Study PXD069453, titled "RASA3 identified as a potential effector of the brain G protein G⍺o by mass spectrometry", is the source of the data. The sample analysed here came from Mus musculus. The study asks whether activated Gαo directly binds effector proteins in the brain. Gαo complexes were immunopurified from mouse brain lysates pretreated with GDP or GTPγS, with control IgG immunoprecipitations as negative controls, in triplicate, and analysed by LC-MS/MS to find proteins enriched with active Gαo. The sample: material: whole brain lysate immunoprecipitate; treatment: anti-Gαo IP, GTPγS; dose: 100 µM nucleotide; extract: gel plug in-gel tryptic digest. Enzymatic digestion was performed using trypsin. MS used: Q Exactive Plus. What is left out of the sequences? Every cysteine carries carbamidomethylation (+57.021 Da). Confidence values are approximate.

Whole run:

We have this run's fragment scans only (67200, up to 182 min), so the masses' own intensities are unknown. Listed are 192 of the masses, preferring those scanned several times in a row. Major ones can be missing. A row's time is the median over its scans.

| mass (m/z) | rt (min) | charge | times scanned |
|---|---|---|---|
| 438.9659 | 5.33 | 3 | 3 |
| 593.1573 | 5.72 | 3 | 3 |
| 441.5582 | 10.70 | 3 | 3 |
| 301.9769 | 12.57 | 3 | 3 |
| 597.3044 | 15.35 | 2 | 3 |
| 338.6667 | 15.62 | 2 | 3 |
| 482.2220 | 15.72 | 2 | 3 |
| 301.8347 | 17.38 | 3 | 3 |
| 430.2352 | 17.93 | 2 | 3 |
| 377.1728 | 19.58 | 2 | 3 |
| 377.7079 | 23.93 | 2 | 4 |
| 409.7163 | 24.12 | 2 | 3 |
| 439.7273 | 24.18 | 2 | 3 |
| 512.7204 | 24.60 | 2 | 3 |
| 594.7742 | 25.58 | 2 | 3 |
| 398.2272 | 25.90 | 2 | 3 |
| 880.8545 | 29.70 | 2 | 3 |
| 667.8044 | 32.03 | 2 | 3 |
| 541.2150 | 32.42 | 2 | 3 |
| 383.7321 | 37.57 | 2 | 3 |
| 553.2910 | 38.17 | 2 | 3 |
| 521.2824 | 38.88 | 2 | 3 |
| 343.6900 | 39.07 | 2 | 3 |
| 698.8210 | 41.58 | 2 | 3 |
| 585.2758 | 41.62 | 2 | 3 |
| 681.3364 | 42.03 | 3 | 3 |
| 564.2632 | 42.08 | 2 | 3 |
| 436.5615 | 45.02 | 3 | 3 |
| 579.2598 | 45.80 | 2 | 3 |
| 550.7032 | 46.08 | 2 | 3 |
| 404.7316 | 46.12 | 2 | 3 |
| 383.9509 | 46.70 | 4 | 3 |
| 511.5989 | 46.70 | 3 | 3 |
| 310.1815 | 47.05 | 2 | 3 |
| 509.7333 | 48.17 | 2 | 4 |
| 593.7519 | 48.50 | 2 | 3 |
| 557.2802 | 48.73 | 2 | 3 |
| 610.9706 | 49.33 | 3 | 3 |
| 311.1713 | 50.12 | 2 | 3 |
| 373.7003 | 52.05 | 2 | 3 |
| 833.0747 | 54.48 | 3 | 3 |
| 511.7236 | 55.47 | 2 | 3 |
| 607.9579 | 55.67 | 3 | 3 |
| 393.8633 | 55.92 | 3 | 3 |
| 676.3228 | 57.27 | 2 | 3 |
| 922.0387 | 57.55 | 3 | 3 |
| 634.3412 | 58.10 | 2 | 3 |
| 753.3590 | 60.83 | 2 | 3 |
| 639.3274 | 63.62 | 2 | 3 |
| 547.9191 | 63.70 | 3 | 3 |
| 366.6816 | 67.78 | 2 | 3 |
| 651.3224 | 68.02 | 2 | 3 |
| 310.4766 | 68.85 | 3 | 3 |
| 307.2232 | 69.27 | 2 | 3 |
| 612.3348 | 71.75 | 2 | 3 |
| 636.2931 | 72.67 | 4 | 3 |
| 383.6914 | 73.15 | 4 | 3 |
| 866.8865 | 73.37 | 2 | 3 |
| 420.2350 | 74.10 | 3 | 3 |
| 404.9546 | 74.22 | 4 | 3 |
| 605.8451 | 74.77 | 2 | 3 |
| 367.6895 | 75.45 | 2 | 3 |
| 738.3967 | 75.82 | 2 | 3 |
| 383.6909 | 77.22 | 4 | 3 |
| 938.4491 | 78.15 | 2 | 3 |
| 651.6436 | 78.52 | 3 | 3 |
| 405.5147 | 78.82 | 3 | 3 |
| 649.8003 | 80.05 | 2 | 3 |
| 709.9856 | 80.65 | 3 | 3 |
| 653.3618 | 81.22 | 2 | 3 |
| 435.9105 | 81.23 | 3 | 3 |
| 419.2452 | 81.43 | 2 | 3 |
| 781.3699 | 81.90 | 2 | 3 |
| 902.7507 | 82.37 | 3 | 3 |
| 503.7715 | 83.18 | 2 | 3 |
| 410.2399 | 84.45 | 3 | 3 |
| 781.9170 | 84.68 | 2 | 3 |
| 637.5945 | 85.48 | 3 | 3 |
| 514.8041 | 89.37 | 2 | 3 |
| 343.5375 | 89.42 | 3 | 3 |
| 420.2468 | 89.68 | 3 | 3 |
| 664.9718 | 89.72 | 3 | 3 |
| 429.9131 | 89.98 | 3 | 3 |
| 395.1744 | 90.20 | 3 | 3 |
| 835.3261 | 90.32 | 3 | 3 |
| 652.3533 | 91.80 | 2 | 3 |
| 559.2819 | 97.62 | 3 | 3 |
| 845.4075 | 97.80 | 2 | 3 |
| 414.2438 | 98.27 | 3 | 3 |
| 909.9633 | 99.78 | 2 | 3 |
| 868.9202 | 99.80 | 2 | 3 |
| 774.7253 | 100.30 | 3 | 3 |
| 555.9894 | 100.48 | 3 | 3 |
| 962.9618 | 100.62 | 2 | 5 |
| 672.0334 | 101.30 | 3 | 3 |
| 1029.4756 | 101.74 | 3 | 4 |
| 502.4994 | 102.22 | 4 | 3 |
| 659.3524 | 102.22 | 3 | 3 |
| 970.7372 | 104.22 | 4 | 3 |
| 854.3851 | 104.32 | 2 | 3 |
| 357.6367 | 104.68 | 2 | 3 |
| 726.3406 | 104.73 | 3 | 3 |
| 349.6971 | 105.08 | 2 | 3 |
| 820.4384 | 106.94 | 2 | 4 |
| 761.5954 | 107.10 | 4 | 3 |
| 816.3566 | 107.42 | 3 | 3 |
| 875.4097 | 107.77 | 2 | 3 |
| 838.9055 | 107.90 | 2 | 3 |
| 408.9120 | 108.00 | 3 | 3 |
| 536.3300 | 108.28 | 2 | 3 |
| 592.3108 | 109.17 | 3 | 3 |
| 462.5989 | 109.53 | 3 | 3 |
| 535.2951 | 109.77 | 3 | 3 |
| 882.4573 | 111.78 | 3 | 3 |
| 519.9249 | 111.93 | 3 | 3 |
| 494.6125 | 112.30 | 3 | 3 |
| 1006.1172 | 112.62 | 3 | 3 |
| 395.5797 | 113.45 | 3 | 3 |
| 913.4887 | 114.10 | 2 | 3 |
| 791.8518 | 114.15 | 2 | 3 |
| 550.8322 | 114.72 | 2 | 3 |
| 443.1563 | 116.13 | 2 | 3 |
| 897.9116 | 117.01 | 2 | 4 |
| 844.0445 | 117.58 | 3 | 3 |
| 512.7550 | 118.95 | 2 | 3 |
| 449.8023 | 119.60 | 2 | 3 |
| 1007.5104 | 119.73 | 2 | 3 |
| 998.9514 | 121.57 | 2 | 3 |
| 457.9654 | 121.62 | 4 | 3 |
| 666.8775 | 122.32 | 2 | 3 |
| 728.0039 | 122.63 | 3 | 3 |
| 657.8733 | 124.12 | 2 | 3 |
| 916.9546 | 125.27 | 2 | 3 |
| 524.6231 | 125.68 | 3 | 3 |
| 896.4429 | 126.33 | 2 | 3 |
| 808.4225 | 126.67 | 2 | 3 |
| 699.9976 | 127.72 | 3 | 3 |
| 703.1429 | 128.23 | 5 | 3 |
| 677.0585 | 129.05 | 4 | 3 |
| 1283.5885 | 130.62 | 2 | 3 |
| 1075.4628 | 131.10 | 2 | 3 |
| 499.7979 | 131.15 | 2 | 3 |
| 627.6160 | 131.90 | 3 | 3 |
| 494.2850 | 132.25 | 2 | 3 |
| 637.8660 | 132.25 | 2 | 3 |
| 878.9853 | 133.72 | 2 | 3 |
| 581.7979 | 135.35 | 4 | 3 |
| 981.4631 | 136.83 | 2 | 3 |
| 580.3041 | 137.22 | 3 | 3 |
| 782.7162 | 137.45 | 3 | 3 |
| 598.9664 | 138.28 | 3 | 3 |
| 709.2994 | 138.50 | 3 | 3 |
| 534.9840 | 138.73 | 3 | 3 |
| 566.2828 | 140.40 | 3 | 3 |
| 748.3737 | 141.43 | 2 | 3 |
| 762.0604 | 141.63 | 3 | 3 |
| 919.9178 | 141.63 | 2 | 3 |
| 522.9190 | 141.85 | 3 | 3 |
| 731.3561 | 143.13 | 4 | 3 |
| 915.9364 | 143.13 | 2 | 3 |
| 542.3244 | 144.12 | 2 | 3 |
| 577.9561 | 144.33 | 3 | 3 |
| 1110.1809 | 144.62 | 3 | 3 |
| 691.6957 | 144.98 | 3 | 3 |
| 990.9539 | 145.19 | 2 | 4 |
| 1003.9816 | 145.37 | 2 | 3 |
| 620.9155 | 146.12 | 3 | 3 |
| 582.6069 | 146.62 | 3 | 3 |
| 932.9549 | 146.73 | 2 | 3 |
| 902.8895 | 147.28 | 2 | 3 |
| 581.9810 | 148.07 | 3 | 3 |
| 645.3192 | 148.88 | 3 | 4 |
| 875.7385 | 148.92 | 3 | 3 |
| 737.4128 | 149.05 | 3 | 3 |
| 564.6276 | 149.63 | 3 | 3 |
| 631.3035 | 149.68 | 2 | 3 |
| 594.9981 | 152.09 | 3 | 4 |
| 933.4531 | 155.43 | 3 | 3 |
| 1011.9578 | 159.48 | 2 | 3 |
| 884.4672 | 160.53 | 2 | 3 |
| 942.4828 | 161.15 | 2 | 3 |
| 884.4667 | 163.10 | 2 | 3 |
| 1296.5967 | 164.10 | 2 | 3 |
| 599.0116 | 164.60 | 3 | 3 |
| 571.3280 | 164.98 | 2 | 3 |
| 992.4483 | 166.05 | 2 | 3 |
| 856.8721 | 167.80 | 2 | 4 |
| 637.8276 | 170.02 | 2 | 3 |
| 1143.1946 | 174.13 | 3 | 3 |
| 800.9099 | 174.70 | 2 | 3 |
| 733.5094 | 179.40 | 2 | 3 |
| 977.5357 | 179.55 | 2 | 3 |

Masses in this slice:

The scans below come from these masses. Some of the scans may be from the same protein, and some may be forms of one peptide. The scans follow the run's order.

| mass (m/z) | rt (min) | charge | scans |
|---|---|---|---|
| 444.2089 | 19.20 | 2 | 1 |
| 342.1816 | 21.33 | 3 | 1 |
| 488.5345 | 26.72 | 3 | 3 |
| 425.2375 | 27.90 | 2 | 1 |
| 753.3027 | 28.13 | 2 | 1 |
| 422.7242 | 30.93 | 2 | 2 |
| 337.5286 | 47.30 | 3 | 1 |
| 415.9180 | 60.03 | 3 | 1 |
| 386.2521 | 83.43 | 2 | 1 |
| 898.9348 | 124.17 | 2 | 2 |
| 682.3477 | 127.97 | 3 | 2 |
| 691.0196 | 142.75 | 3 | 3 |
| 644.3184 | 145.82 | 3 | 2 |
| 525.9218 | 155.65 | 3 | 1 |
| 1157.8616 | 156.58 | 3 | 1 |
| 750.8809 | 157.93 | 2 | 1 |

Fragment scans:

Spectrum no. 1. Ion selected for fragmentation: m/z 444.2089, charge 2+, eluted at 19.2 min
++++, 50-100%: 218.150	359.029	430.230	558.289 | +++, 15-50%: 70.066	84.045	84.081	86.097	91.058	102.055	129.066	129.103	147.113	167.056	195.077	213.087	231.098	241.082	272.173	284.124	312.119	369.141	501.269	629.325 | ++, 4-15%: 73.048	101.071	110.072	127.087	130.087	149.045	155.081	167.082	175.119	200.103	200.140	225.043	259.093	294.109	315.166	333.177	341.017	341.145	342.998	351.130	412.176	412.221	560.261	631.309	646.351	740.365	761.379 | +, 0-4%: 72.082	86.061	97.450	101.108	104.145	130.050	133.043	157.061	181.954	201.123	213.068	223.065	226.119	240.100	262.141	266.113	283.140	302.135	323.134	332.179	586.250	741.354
Top hit: EEAGAPDAK
Estimated confidence: confident
Close rivals: none in contention
Peak annotations: 70.066 (immonium P); 84.045 (immonium E-H2O); 84.081 (immonium K-NH3); 101.071 (int(AG-CO)); 101.108 (immonium K); 102.055 (a1); 129.066 (int(AG)); 129.103 (y1-H2O); 130.087 (y1-NH3); 147.113 (y1); 200.103 (int(AGA)); 200.140 (y2-H2O); 201.123 (y2-NH3); 213.087 (int(PD)); 218.150 (y2); 226.119 (int(GAP)); 231.098 (a2); 241.082 (b2-H2O); 259.093 (b2); 284.124 (int(APD)); 302.135 (a3); 312.119 (b3-H2O); 315.166 (y7++); 333.177 (y3); 341.145 (int(GAPD)); 369.141 (b4-H2O); 412.221 (y4-H2O); 430.230 (y4); 501.269 (y5); 558.289 (y6); 629.325 (y7); 740.365 (y8-H2O)

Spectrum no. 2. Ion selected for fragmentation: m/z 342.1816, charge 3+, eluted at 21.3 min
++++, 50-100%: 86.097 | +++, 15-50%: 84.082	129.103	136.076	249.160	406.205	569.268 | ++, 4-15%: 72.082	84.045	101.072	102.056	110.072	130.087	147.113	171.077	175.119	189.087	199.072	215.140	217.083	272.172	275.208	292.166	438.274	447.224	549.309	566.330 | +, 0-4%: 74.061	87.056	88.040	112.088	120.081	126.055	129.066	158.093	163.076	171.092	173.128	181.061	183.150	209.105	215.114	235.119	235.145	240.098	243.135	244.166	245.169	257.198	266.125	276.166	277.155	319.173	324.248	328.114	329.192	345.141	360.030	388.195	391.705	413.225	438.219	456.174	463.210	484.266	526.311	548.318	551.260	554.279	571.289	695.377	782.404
Top hit: IESEQYKK
Estimated confidence: confident
Close rivals: none in contention
Peak annotations: 74.061 (y1++); 84.045 (immonium E-H2O); 84.082 (immonium K-NH3); 86.097 (immonium L/I); 101.072 (immonium Q); 102.056 (immonium E); 129.103 (y1-H2O); 130.087 (y1-NH3); 136.076 (immonium Y); 147.113 (y1); 215.140 (a2); 243.135 (b2); 257.198 (y2-H2O); 275.208 (y2); 345.141 (int(SEQ)); 391.705 (y6++); 438.274 (y3); 447.224 (y7-H2O++); 548.318 (y4-H2O); 549.309 (y4-NH3); 566.330 (y4); 695.377 (y5); 782.404 (y6)

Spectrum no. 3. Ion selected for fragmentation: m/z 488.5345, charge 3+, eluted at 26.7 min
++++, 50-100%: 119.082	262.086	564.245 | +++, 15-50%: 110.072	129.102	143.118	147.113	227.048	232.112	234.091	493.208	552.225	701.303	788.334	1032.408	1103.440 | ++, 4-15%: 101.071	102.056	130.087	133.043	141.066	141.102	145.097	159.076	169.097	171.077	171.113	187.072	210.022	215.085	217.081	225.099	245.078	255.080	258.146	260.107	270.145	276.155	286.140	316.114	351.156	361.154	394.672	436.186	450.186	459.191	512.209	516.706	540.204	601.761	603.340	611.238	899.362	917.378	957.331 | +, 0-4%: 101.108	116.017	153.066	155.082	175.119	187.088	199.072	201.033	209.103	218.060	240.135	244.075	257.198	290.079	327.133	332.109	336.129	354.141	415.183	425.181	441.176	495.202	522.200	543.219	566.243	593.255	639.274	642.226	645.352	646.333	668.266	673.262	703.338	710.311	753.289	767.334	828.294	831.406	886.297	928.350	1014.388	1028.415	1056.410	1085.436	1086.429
Top hit: TCVADESHAGCEK
Estimated confidence: confident
Close rivals: none in contention
Peak annotations: 101.108 (immonium K); 102.056 (immonium E); 110.072 (immonium H); 129.102 (y1-H2O); 130.087 (y1-NH3); 133.043 (immonium C(cam)); 143.118 (int(VA-CO)); 147.113 (y1); 159.076 (int(AD-CO)); 171.113 (int(VA)); 187.072 (int(AD)); 199.072 (int(ES-H2O)); 209.103 (int(HA)); 217.081 (int(ES)); 218.060 (int(GC)); 225.099 (int(SH)); 232.112 (int(CV-CO)); 234.091 (a2); 244.075 (b2-H2O); 245.078 (int(DE)); 258.146 (y2-H2O); 260.107 (int(CV)); 262.086 (b2); 276.155 (y2); 286.140 (int(VAD)); 290.079 (int(CE)); 316.114 (int(ADE)); 332.109 (int(DES)); 336.129 (int(ESH-H2O)); 351.156 (y6++); 354.141 (int(ESH)); 361.154 (b3); 394.672 (y7++); 415.183 (int(VADE)); 425.181 (int(ESHA)); 436.186 (y3); 450.186 (y8-H2O++); 459.191 (y8++); 493.208 (y4); 516.706 (y9++); 543.219 (y10-H2O++); 552.225 (y10++); 564.245 (y5); 601.761 (y11++); 673.262 (y12-NH3++); 701.303 (y6); 788.334 (y7); 899.362 (y8-H2O); 917.378 (y8); 1014.388 (y9-H2O); 1028.415 (b10); 1032.408 (y9); 1085.436 (y10-H2O); 1103.440 (y10)

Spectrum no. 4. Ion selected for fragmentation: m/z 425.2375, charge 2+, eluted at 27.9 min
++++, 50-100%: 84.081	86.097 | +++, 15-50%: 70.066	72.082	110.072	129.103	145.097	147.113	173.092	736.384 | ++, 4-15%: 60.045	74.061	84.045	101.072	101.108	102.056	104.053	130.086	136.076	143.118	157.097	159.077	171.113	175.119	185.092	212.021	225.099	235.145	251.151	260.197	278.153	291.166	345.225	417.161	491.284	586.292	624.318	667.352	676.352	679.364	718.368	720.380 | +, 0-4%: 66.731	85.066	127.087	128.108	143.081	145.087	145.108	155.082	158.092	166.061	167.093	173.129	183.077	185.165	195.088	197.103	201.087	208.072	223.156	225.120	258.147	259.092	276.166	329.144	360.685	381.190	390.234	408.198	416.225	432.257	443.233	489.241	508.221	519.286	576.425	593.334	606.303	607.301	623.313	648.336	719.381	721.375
Top hit: LGSTTVGSK
Estimated confidence: confident
Close rivals: none in contention
Peak annotations: 60.045 (immonium S); 72.082 (immonium V); 74.061 (immonium T); 84.081 (immonium K-NH3); 86.097 (immonium L/I); 101.108 (immonium K); 129.103 (y1-H2O); 130.086 (y1-NH3); 143.118 (a2); 147.113 (y1); 171.113 (b2); 258.147 (b3); 291.166 (y3); 390.234 (y4); 491.284 (y5); 679.364 (y7); 718.368 (y8-H2O); 736.384 (y8)

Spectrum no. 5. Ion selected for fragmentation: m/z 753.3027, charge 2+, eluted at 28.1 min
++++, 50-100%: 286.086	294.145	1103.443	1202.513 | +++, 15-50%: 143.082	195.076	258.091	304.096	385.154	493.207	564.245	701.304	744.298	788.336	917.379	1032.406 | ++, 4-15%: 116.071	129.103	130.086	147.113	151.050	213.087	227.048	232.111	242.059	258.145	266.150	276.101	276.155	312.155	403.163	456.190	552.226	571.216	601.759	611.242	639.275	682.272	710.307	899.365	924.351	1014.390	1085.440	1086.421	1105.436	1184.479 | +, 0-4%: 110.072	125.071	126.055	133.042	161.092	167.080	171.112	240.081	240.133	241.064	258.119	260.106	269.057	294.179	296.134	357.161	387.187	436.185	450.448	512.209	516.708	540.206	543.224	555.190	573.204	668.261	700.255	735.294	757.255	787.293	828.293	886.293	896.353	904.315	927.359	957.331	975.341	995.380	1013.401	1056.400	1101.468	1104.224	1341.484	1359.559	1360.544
Relative to scan 3, the neutral mass is about 42.01 Da heavier. The peaks in common include scan 3's y6, y7, y8, y9, y9++, y10, y10++ and y11++. Shifted by that mass: that scan's b2 to 304.096, b3 to 403.163.
Top hit: (+42.01)-TCVADESHAGCEK
Estimated confidence: likely
Close rivals: none in contention
Peak annotations: 110.072 (immonium H); 116.071 (a1); 129.103 (y1-H2O); 130.086 (y1-NH3); 133.042 (immonium C(cam)); 147.113 (y1); 171.112 (int(VA)); 232.111 (int(CV-CO)); 258.145 (y2-H2O); 260.106 (int(CV)); 276.101 (a2); 276.155 (y2); 286.086 (b2-H2O); 296.134 (int(SHA)); 304.096 (b2); 385.154 (b3-H2O); 403.163 (b3); 436.185 (y3); 456.190 (b4-H2O); 493.207 (y4); 516.708 (y9++); 543.224 (y10-H2O++); 552.226 (y10++); 564.245 (y5); 571.216 (b5-H2O); 601.759 (y11++); 700.255 (b6-H2O); 701.304 (y6); 744.298 (parent-H2O++); 787.293 (b7-H2O); 788.336 (y7); 899.365 (y8-H2O); 917.379 (y8); 924.351 (b8-H2O); 1013.401 (b9); 1014.390 (y9-H2O); 1032.406 (y9); 1085.440 (y10-H2O); 1086.421 (y10-NH3); 1103.443 (y10); 1202.513 (y11); 1341.484 (b12-H2O)

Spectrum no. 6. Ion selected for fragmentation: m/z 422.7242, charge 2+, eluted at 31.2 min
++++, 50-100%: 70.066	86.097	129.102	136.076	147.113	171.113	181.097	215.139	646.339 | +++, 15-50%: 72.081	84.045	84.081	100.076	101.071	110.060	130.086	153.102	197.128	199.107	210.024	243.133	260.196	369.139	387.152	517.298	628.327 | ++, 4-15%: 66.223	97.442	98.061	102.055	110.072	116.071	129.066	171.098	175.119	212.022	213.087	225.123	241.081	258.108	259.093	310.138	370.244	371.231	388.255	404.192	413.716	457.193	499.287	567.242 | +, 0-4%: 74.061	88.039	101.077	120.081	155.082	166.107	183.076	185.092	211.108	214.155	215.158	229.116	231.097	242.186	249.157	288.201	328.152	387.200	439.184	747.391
Top hit: (+26.02)-ATEEQLK
Estimated confidence: probable
Close rivals: none in contention
Peak annotations: 70.066 (a1); 74.061 (immonium T); 84.045 (immonium E-H2O); 84.081 (immonium K-NH3); 86.097 (immonium L/I); 98.061 (b1); 101.071 (immonium Q); 102.055 (immonium E); 129.102 (y1-H2O); 130.086 (y1-NH3); 147.113 (y1); 171.113 (a2); 181.097 (b2-H2O); 199.107 (b2); 213.087 (int(TE-H2O)); 231.097 (int(TE)); 241.081 (int(EE-H2O)); 242.186 (y2-H2O); 258.108 (int(EQ)); 259.093 (int(EE)); 260.196 (y2); 310.138 (b3-H2O); 328.152 (b3); 369.139 (int(EEQ-H2O)); 370.244 (y3-H2O); 371.231 (y3-NH3); 387.152 (int(EEQ)); 388.255 (y3); 413.716 (parent-H2O++); 439.184 (b4-H2O); 457.193 (b4); 499.287 (y4-H2O); 517.298 (y4); 567.242 (b5-H2O); 628.327 (y5-H2O); 646.339 (y5); 747.391 (y6)

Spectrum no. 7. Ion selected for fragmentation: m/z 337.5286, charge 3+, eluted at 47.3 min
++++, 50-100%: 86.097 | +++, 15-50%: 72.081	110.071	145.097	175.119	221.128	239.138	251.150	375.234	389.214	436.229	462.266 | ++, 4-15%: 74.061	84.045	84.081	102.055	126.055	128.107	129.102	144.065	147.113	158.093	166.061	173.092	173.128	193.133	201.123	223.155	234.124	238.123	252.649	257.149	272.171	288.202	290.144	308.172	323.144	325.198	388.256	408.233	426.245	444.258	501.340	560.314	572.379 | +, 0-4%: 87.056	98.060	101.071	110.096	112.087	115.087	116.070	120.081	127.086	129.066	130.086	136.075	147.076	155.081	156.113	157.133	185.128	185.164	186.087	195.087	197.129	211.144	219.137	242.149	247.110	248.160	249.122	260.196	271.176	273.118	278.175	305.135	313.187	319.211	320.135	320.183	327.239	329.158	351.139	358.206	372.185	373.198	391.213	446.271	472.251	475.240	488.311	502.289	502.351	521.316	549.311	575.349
Top hit: LHGQLSSLR
Estimated confidence: confident
Close rivals: none in contention
Peak annotations: 84.045 (immonium Q-NH3); 86.097 (immonium L/I); 101.071 (immonium Q); 110.071 (immonium H); 112.087 (immonium R-NH3); 158.093 (y1-NH3); 173.128 (int(LS-CO)); 175.119 (y1); 186.087 (int(GQ)); 195.087 (int(HG)); 201.123 (int(LS)); 223.155 (a2); 242.149 (int(QL)); 251.150 (b2); 271.176 (y2-NH3); 288.202 (y2); 308.172 (b3); 323.144 (int(HGQ)); 358.206 (y3-NH3); 375.234 (y3); 408.233 (a4); 436.229 (b4); 444.258 (y4-H2O); 462.266 (y4); 521.316 (a5); 549.311 (b5); 575.349 (y5)

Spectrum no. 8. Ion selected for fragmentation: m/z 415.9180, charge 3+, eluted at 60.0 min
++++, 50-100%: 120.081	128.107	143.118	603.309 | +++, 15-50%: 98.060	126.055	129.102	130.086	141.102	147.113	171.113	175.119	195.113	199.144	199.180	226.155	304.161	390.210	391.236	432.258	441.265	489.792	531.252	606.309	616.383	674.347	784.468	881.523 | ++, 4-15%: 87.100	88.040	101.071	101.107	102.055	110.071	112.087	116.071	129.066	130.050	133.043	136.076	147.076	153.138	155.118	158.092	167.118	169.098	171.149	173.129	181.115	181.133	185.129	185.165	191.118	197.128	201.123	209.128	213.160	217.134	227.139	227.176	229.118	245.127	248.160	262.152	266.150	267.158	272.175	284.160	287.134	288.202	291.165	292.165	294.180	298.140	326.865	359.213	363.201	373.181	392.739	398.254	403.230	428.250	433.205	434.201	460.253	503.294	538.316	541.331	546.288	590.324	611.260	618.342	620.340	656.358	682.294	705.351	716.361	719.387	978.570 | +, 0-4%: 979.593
Top hit: VAPPPPAPKPFK
Estimated confidence: confident
Close rivals: none in contention
Peak annotations: 101.107 (immonium K); 120.081 (immonium F); 129.102 (y1-H2O); 130.086 (y1-NH3); 143.118 (a2); 147.113 (y1); 171.113 (b2); 266.150 (int(APP)); 292.165 (int(PPP)); 294.180 (y2); 326.865 (y9+++); 359.213 (y10+++); 363.201 (int(APPP)); 391.236 (y3); 392.739 (y7++); 441.265 (y8++); 460.253 (int(PPPPA)); 489.792 (y9++); 538.316 (y10++); 616.383 (y5); 784.468 (y7); 881.523 (y8); 978.570 (y9)

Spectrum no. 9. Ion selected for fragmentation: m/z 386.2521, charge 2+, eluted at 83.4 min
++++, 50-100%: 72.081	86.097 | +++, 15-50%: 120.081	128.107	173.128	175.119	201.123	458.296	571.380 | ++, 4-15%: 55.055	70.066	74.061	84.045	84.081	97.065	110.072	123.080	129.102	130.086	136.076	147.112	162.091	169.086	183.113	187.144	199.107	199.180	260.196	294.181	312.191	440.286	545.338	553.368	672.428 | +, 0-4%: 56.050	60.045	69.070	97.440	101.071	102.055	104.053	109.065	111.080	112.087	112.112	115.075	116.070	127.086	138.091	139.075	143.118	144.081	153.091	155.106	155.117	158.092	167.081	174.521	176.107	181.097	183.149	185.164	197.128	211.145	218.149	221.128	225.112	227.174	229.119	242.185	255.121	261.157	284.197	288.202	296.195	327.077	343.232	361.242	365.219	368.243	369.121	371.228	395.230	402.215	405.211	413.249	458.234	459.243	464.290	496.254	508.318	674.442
Top hit: VTLPTIK
Estimated confidence: confident
Close rivals: none in contention
Peak annotations: 70.066 (immonium P); 72.081 (immonium V); 74.061 (immonium T); 84.081 (immonium K-NH3); 86.097 (immonium L/I); 129.102 (y1-H2O); 130.086 (y1-NH3); 147.112 (y1); 173.128 (a2); 181.097 (int(PT-H2O)); 183.113 (b2-H2O); 183.149 (int(LP-CO)); 199.107 (int(PT)); 201.123 (b2); 211.145 (int(LP)); 242.185 (y2-H2O); 260.196 (y2); 294.181 (int(TLP-H2O)); 296.195 (b3-H2O); 312.191 (int(TLP)); 343.232 (y3-H2O); 361.242 (y3); 440.286 (y4-H2O); 458.296 (y4); 553.368 (y5-H2O); 571.380 (y5); 672.428 (y6)

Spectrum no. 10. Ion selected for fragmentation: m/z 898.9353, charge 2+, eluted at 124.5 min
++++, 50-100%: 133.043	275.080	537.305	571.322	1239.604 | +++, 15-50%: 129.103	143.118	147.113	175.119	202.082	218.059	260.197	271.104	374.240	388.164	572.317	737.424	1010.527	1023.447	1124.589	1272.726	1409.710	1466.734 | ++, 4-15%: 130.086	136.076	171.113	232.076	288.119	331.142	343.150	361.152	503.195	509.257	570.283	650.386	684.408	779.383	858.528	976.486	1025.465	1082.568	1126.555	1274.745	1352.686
Top hit: VACGGLDNICSIYNLK
Estimated confidence: confident
Close rivals: none in contention
Peak annotations: 129.103 (y1-H2O); 130.086 (y1-NH3); 133.043 (immonium C(cam)); 136.076 (immonium Y); 143.118 (a2); 147.113 (y1); 171.113 (b2); 218.059 (int(CG)); 232.076 (int(AC)); 260.197 (y2); 275.080 (int(CGG)); 331.142 (b3); 361.152 (int(ICS)); 374.240 (y3); 388.164 (b4); 503.195 (int(DNIC)); 537.305 (y4); 650.386 (y5); 737.424 (y6); 1010.527 (y8); 1124.589 (y9); 1239.604 (y10); 1352.686 (y11); 1409.710 (y12); 1466.734 (y13)

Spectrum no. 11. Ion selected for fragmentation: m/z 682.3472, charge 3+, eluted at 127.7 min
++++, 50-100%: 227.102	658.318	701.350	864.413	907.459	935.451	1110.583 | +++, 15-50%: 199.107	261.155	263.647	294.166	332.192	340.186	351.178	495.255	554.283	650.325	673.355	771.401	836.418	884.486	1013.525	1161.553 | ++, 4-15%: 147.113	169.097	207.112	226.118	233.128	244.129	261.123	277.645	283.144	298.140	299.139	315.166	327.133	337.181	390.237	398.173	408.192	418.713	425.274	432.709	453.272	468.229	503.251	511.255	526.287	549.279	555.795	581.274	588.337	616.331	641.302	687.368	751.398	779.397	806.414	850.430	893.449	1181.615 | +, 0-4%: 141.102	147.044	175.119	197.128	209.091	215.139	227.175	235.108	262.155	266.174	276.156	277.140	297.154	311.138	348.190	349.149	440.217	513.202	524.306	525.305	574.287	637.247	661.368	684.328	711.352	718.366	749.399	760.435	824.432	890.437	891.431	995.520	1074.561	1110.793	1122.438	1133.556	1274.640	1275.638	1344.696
Top hit: RHPYFYAPELLYYANK
Estimated confidence: confident
Close rivals: none in contention
Peak annotations: 141.102 (int(AP-CO)); 147.113 (y1); 169.097 (int(AP)); 199.107 (int(PE-CO)); 207.112 (int(YA-CO)); 209.091 (int(PE-H2O)); 227.102 (int(PE)); 227.175 (int(LL)); 233.128 (int(PY-CO)); 235.108 (int(YA)); 244.129 (y2-NH3); 261.123 (int(PY)); 261.155 (y2); 266.174 (a2); 276.156 (b2-H2O); 277.140 (b2-NH3); 277.645 (b4++); 283.144 (int(YF-CO)); 294.166 (b2); 298.140 (int(APE)); 299.139 (int(YY-CO)); 311.138 (int(YF)); 315.166 (y3-NH3); 327.133 (int(YY)); 332.192 (y3); 340.186 (int(PEL)); 349.149 (int(YAN)); 351.178 (b5++); 390.237 (int(LLY)); 398.173 (int(YYA)); 408.192 (int(PYF)); 432.709 (b6++); 440.217 (int(LYY)); 453.272 (int(PELL)); 468.229 (b7++); 495.255 (y4); 511.255 (int(LYYA)); 526.287 (a4); 554.283 (b4); 555.795 (y9++); 581.274 (b9++); 616.331 (int(PELLY)); 658.318 (y5); 673.355 (a5); 684.328 (b5-NH3); 701.350 (b5); 771.401 (y6); 779.397 (int(PELLYY)); 836.418 (a6); 864.413 (b6); 884.486 (y7); 907.459 (a7); 935.451 (b7); 995.520 (y8-H2O); 1013.525 (y8); 1110.583 (y9); 1133.556 (a9); 1161.553 (b9); 1181.615 (y10); 1274.640 (b10); 1275.638 (b10 isotope)

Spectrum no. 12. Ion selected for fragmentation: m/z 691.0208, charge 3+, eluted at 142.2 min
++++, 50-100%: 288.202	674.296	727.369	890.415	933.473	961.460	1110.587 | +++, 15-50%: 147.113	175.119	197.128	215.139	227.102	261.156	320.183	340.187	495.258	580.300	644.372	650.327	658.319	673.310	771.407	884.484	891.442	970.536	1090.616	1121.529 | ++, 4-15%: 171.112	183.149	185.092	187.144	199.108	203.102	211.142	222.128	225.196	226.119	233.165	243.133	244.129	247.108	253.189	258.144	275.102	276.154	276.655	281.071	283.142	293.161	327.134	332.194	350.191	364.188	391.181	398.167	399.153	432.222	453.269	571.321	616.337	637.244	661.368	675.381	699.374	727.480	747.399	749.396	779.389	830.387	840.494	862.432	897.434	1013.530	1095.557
Relative to scan 11, the neutral mass is about 26.02 Da heavier. Recurring here: that scan's y2, y3, y4, y5, y6, y7, y8 and y9. Shifted by that mass, divided by the ion's charge: scan 11's b2 to 320.183, b4 to 580.300, b5 to 727.369, b5++ to 364.188, b7 to 961.460.
Top hit: (+26.02)-RHPYFYAPELLYYANK
Estimated confidence: probable
Close rivals: none in contention
Peak annotations: 147.113 (y1); 244.129 (y2-NH3); 261.156 (y2); 320.183 (b2); 332.194 (y3); 340.187 (int(PEL)); 364.188 (b5++); 453.269 (int(PELL)); 495.258 (y4); 580.300 (b4); 616.337 (int(PELLY)); 658.319 (y5); 699.374 (a5); 727.369 (b5); 771.407 (y6); 884.484 (y7); 897.434 (b14-NH3++); 933.473 (a7); 961.460 (b7); 1013.530 (y8); 1110.587 (y9)

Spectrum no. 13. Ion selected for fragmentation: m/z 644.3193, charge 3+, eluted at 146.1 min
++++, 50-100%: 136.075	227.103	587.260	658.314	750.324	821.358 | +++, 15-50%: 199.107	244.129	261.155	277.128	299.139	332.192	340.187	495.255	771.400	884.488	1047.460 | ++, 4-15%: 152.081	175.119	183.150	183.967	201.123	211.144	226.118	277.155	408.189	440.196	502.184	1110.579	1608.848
Against scan 11, the neutral mass is about 114.08 Da lighter. Recurring here: scan 11's y2, y3, y4, y5, y6, y7 and y9. Moved by the same mass: scan 11's b4 to 440.196 (b3 here), b5 to 587.260 (b4 here), b6 to 750.324 (b5 here), b7 to 821.358 (b6 here), b9 to 1047.460 (b8 here).
Top hit: (+42.01)-HPYFYAPELLYYANK
Estimated confidence: likely
Close rivals: none in contention
Peak annotations: 136.075 (immonium Y); 152.081 (a1); 199.107 (int(PE-CO)); 227.103 (int(PE)); 244.129 (y2-NH3); 261.155 (y2); 277.128 (b2); 277.155 (int(LY)); 332.192 (y3); 340.187 (int(PEL)); 408.189 (int(PYF)); 440.196 (b3); 495.255 (y4); 587.260 (b4); 658.314 (y5); 750.324 (b5); 771.400 (y6); 821.358 (b6); 884.488 (y7); 1047.460 (b8); 1110.579 (y9)

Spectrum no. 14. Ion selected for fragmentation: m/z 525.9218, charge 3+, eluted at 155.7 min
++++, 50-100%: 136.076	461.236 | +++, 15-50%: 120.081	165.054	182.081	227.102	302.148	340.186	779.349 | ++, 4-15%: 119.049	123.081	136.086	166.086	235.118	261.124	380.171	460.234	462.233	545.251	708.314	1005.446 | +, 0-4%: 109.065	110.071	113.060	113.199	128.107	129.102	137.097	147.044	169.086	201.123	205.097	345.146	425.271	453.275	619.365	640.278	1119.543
Top hit: HPYFYAPELLYY
Estimated confidence: confident
Close rivals: none in contention
Peak annotations: 110.071 (immonium H); 120.081 (immonium F); 136.076 (immonium Y); 182.081 (y1); 227.102 (int(PE)); 235.118 (b2); 261.124 (int(PY)); 340.186 (int(PEL)); 345.146 (y2); 380.171 (b3-H2O); 545.251 (b4); 708.314 (b5); 779.349 (b6); 1005.446 (b8)

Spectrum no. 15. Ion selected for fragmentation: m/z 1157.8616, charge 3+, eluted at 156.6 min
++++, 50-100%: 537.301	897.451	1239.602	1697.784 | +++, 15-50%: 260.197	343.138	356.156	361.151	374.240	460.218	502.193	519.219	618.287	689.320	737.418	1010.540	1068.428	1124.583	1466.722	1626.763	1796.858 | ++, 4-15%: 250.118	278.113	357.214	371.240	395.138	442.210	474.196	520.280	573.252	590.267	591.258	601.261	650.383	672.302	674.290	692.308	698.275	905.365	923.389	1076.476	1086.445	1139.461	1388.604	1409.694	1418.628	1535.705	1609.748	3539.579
Compared with scan 10, the neutral mass is about 1674.71 Da heavier. Recurring here: that scan's y4, y5, y6, y8, y9, y10, y12 and y13.
Top hit: SSWVMTCAYAPSGNYVACGGLDNICSIYNLK
Estimated confidence: probable
Close rivals: none in contention
Peak annotations: 250.118 (int(NY-CO)); 260.197 (y2); 278.113 (int(NY)); 343.138 (b3-H2O); 356.156 (int(PSGN)); 357.214 (y3-NH3); 361.151 (b3); 374.240 (y3); 395.138 (int(CAY)); 442.210 (b4-H2O); 460.218 (b4); 519.219 (int(PSGNY)); 520.280 (y4-NH3); 537.301 (y4); 573.252 (b5-H2O); 591.258 (b5); 618.287 (int(PSGNYV)); 650.383 (y5); 674.290 (b6-H2O); 692.308 (b6); 737.418 (y6); 897.451 (y7); 905.365 (b8-H2O); 923.389 (b8); 1010.540 (y8); 1068.428 (b9-H2O); 1086.445 (b9); 1124.583 (y9); 1139.461 (b10-H2O); 1239.602 (y10); 1409.694 (y12); 1466.722 (y13); 1609.748 (y14-NH3); 1626.763 (y14); 1697.784 (y15); 1796.858 (y16)

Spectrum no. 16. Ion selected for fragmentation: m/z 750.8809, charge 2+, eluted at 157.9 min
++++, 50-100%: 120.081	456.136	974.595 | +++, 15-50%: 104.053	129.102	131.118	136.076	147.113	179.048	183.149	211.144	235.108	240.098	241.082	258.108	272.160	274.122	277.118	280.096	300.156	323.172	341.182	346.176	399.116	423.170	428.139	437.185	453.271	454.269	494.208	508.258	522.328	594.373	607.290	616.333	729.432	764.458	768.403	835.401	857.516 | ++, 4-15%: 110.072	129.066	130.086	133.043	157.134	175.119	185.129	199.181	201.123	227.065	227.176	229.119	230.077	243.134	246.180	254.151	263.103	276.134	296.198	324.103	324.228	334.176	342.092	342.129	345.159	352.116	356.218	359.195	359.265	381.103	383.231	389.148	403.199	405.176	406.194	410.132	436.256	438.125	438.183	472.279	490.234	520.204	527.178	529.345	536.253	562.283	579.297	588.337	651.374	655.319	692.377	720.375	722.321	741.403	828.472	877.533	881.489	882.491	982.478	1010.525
Top hit: (-17.03)-QDDGGAPILEYIVK
Estimated confidence: confident
Close rivals: none in contention
Peak annotations: 129.102 (y1-H2O); 130.086 (y1-NH3); 136.076 (immonium Y); 147.113 (y1); 227.065 (b2); 230.077 (int(DGG)); 246.180 (y2); 324.228 (int(PIL)); 342.092 (b3); 356.218 (int(ILE)); 359.265 (y3); 381.103 (b4-H2O); 399.116 (b4); 428.139 (a5); 438.125 (b5-H2O); 453.271 (int(PILE)); 456.136 (b5); 522.328 (y4); 527.178 (b6); 616.333 (int(PILEY)); 651.374 (y5); 764.458 (y6); 877.533 (y7); 974.595 (y8)

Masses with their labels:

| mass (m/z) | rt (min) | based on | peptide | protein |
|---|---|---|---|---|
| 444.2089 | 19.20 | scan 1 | EEAGAPDAK | Agap2 |
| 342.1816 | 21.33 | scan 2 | IESEQYKK | Agap2 |
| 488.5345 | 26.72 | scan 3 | TCVADESHAGCEK | ALB of Bos taurus, a contaminant |
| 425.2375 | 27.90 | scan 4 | LGSTTVGSK | Mark1 |
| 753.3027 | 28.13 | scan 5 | (+42.01)-TCVADESHAGCEK (uncertain) | ALB of Bos taurus, a contaminant, if the peptide is right |
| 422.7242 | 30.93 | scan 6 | (+26.02)-ATEEQLK | ALB of Bos taurus (or a close relative), a contaminant |
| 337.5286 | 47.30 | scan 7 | LHGQLSSLR | Agap2 |
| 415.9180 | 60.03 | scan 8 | VAPPPPAPKPFK | Agap2 |
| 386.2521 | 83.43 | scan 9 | VTLPTIK | Mark1 |
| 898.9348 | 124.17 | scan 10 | VACGGLDNICSIYNLK | Gnb1 (or a close relative) |
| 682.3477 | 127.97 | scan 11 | RHPYFYAPELLYYANK | ALB of Bos taurus, a contaminant |
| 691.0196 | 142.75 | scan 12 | (+26.02)-RHPYFYAPELLYYANK | ALB of Bos taurus, a contaminant |
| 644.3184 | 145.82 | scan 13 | (+42.01)-HPYFYAPELLYYANK (uncertain) | ALB of Bos taurus, a contaminant, if the peptide is right |
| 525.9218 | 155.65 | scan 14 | HPYFYAPELLYY | ALB of Bos taurus, a contaminant |
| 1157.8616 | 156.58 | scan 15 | SSWVMTCAYAPSGNYVACGGLDNICSIYNLK | Gnb1 (or a close relative) |
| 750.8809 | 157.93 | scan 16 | (-17.03)-QDDGGAPILEYIVK | Ncam2 |

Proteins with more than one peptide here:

- Scans 1, 2, 7 and 8: 4 peptides of Arf-GAP with GTPase, ANK repeat and PH domain-containing protein 2 (Agap2, Q3UHD9). These scans cover residues 180-191, 431-438, 453-461 and 487-495 of its 1186 residues.
- Scans 3, 6, 11, 12 and 14: 4 peptides of Albumin (ALB, P02769, Bos taurus), a common contaminant. These scans cover residues 76-88, 168-183 and 562-568 of its 607 residues. 1 of the peptides could also come from a close relative. Scans 5 and 13 may belong here too.
- Scans 4 and 9: 2 peptides of Serine/threonine-protein kinase MARK1 (Mark1, Q8VHJ5). These scans cover residues 461-469 and 564-570 of its 795 residues.
- Scans 10 and 15: 2 peptides of Guanine nucleotide-binding protein G(I)/G(S)/G(T) subunit beta-1 (Gnb1, P62874). These scans cover residues 97-127 of its 340 residues. Each could also come from a close relative.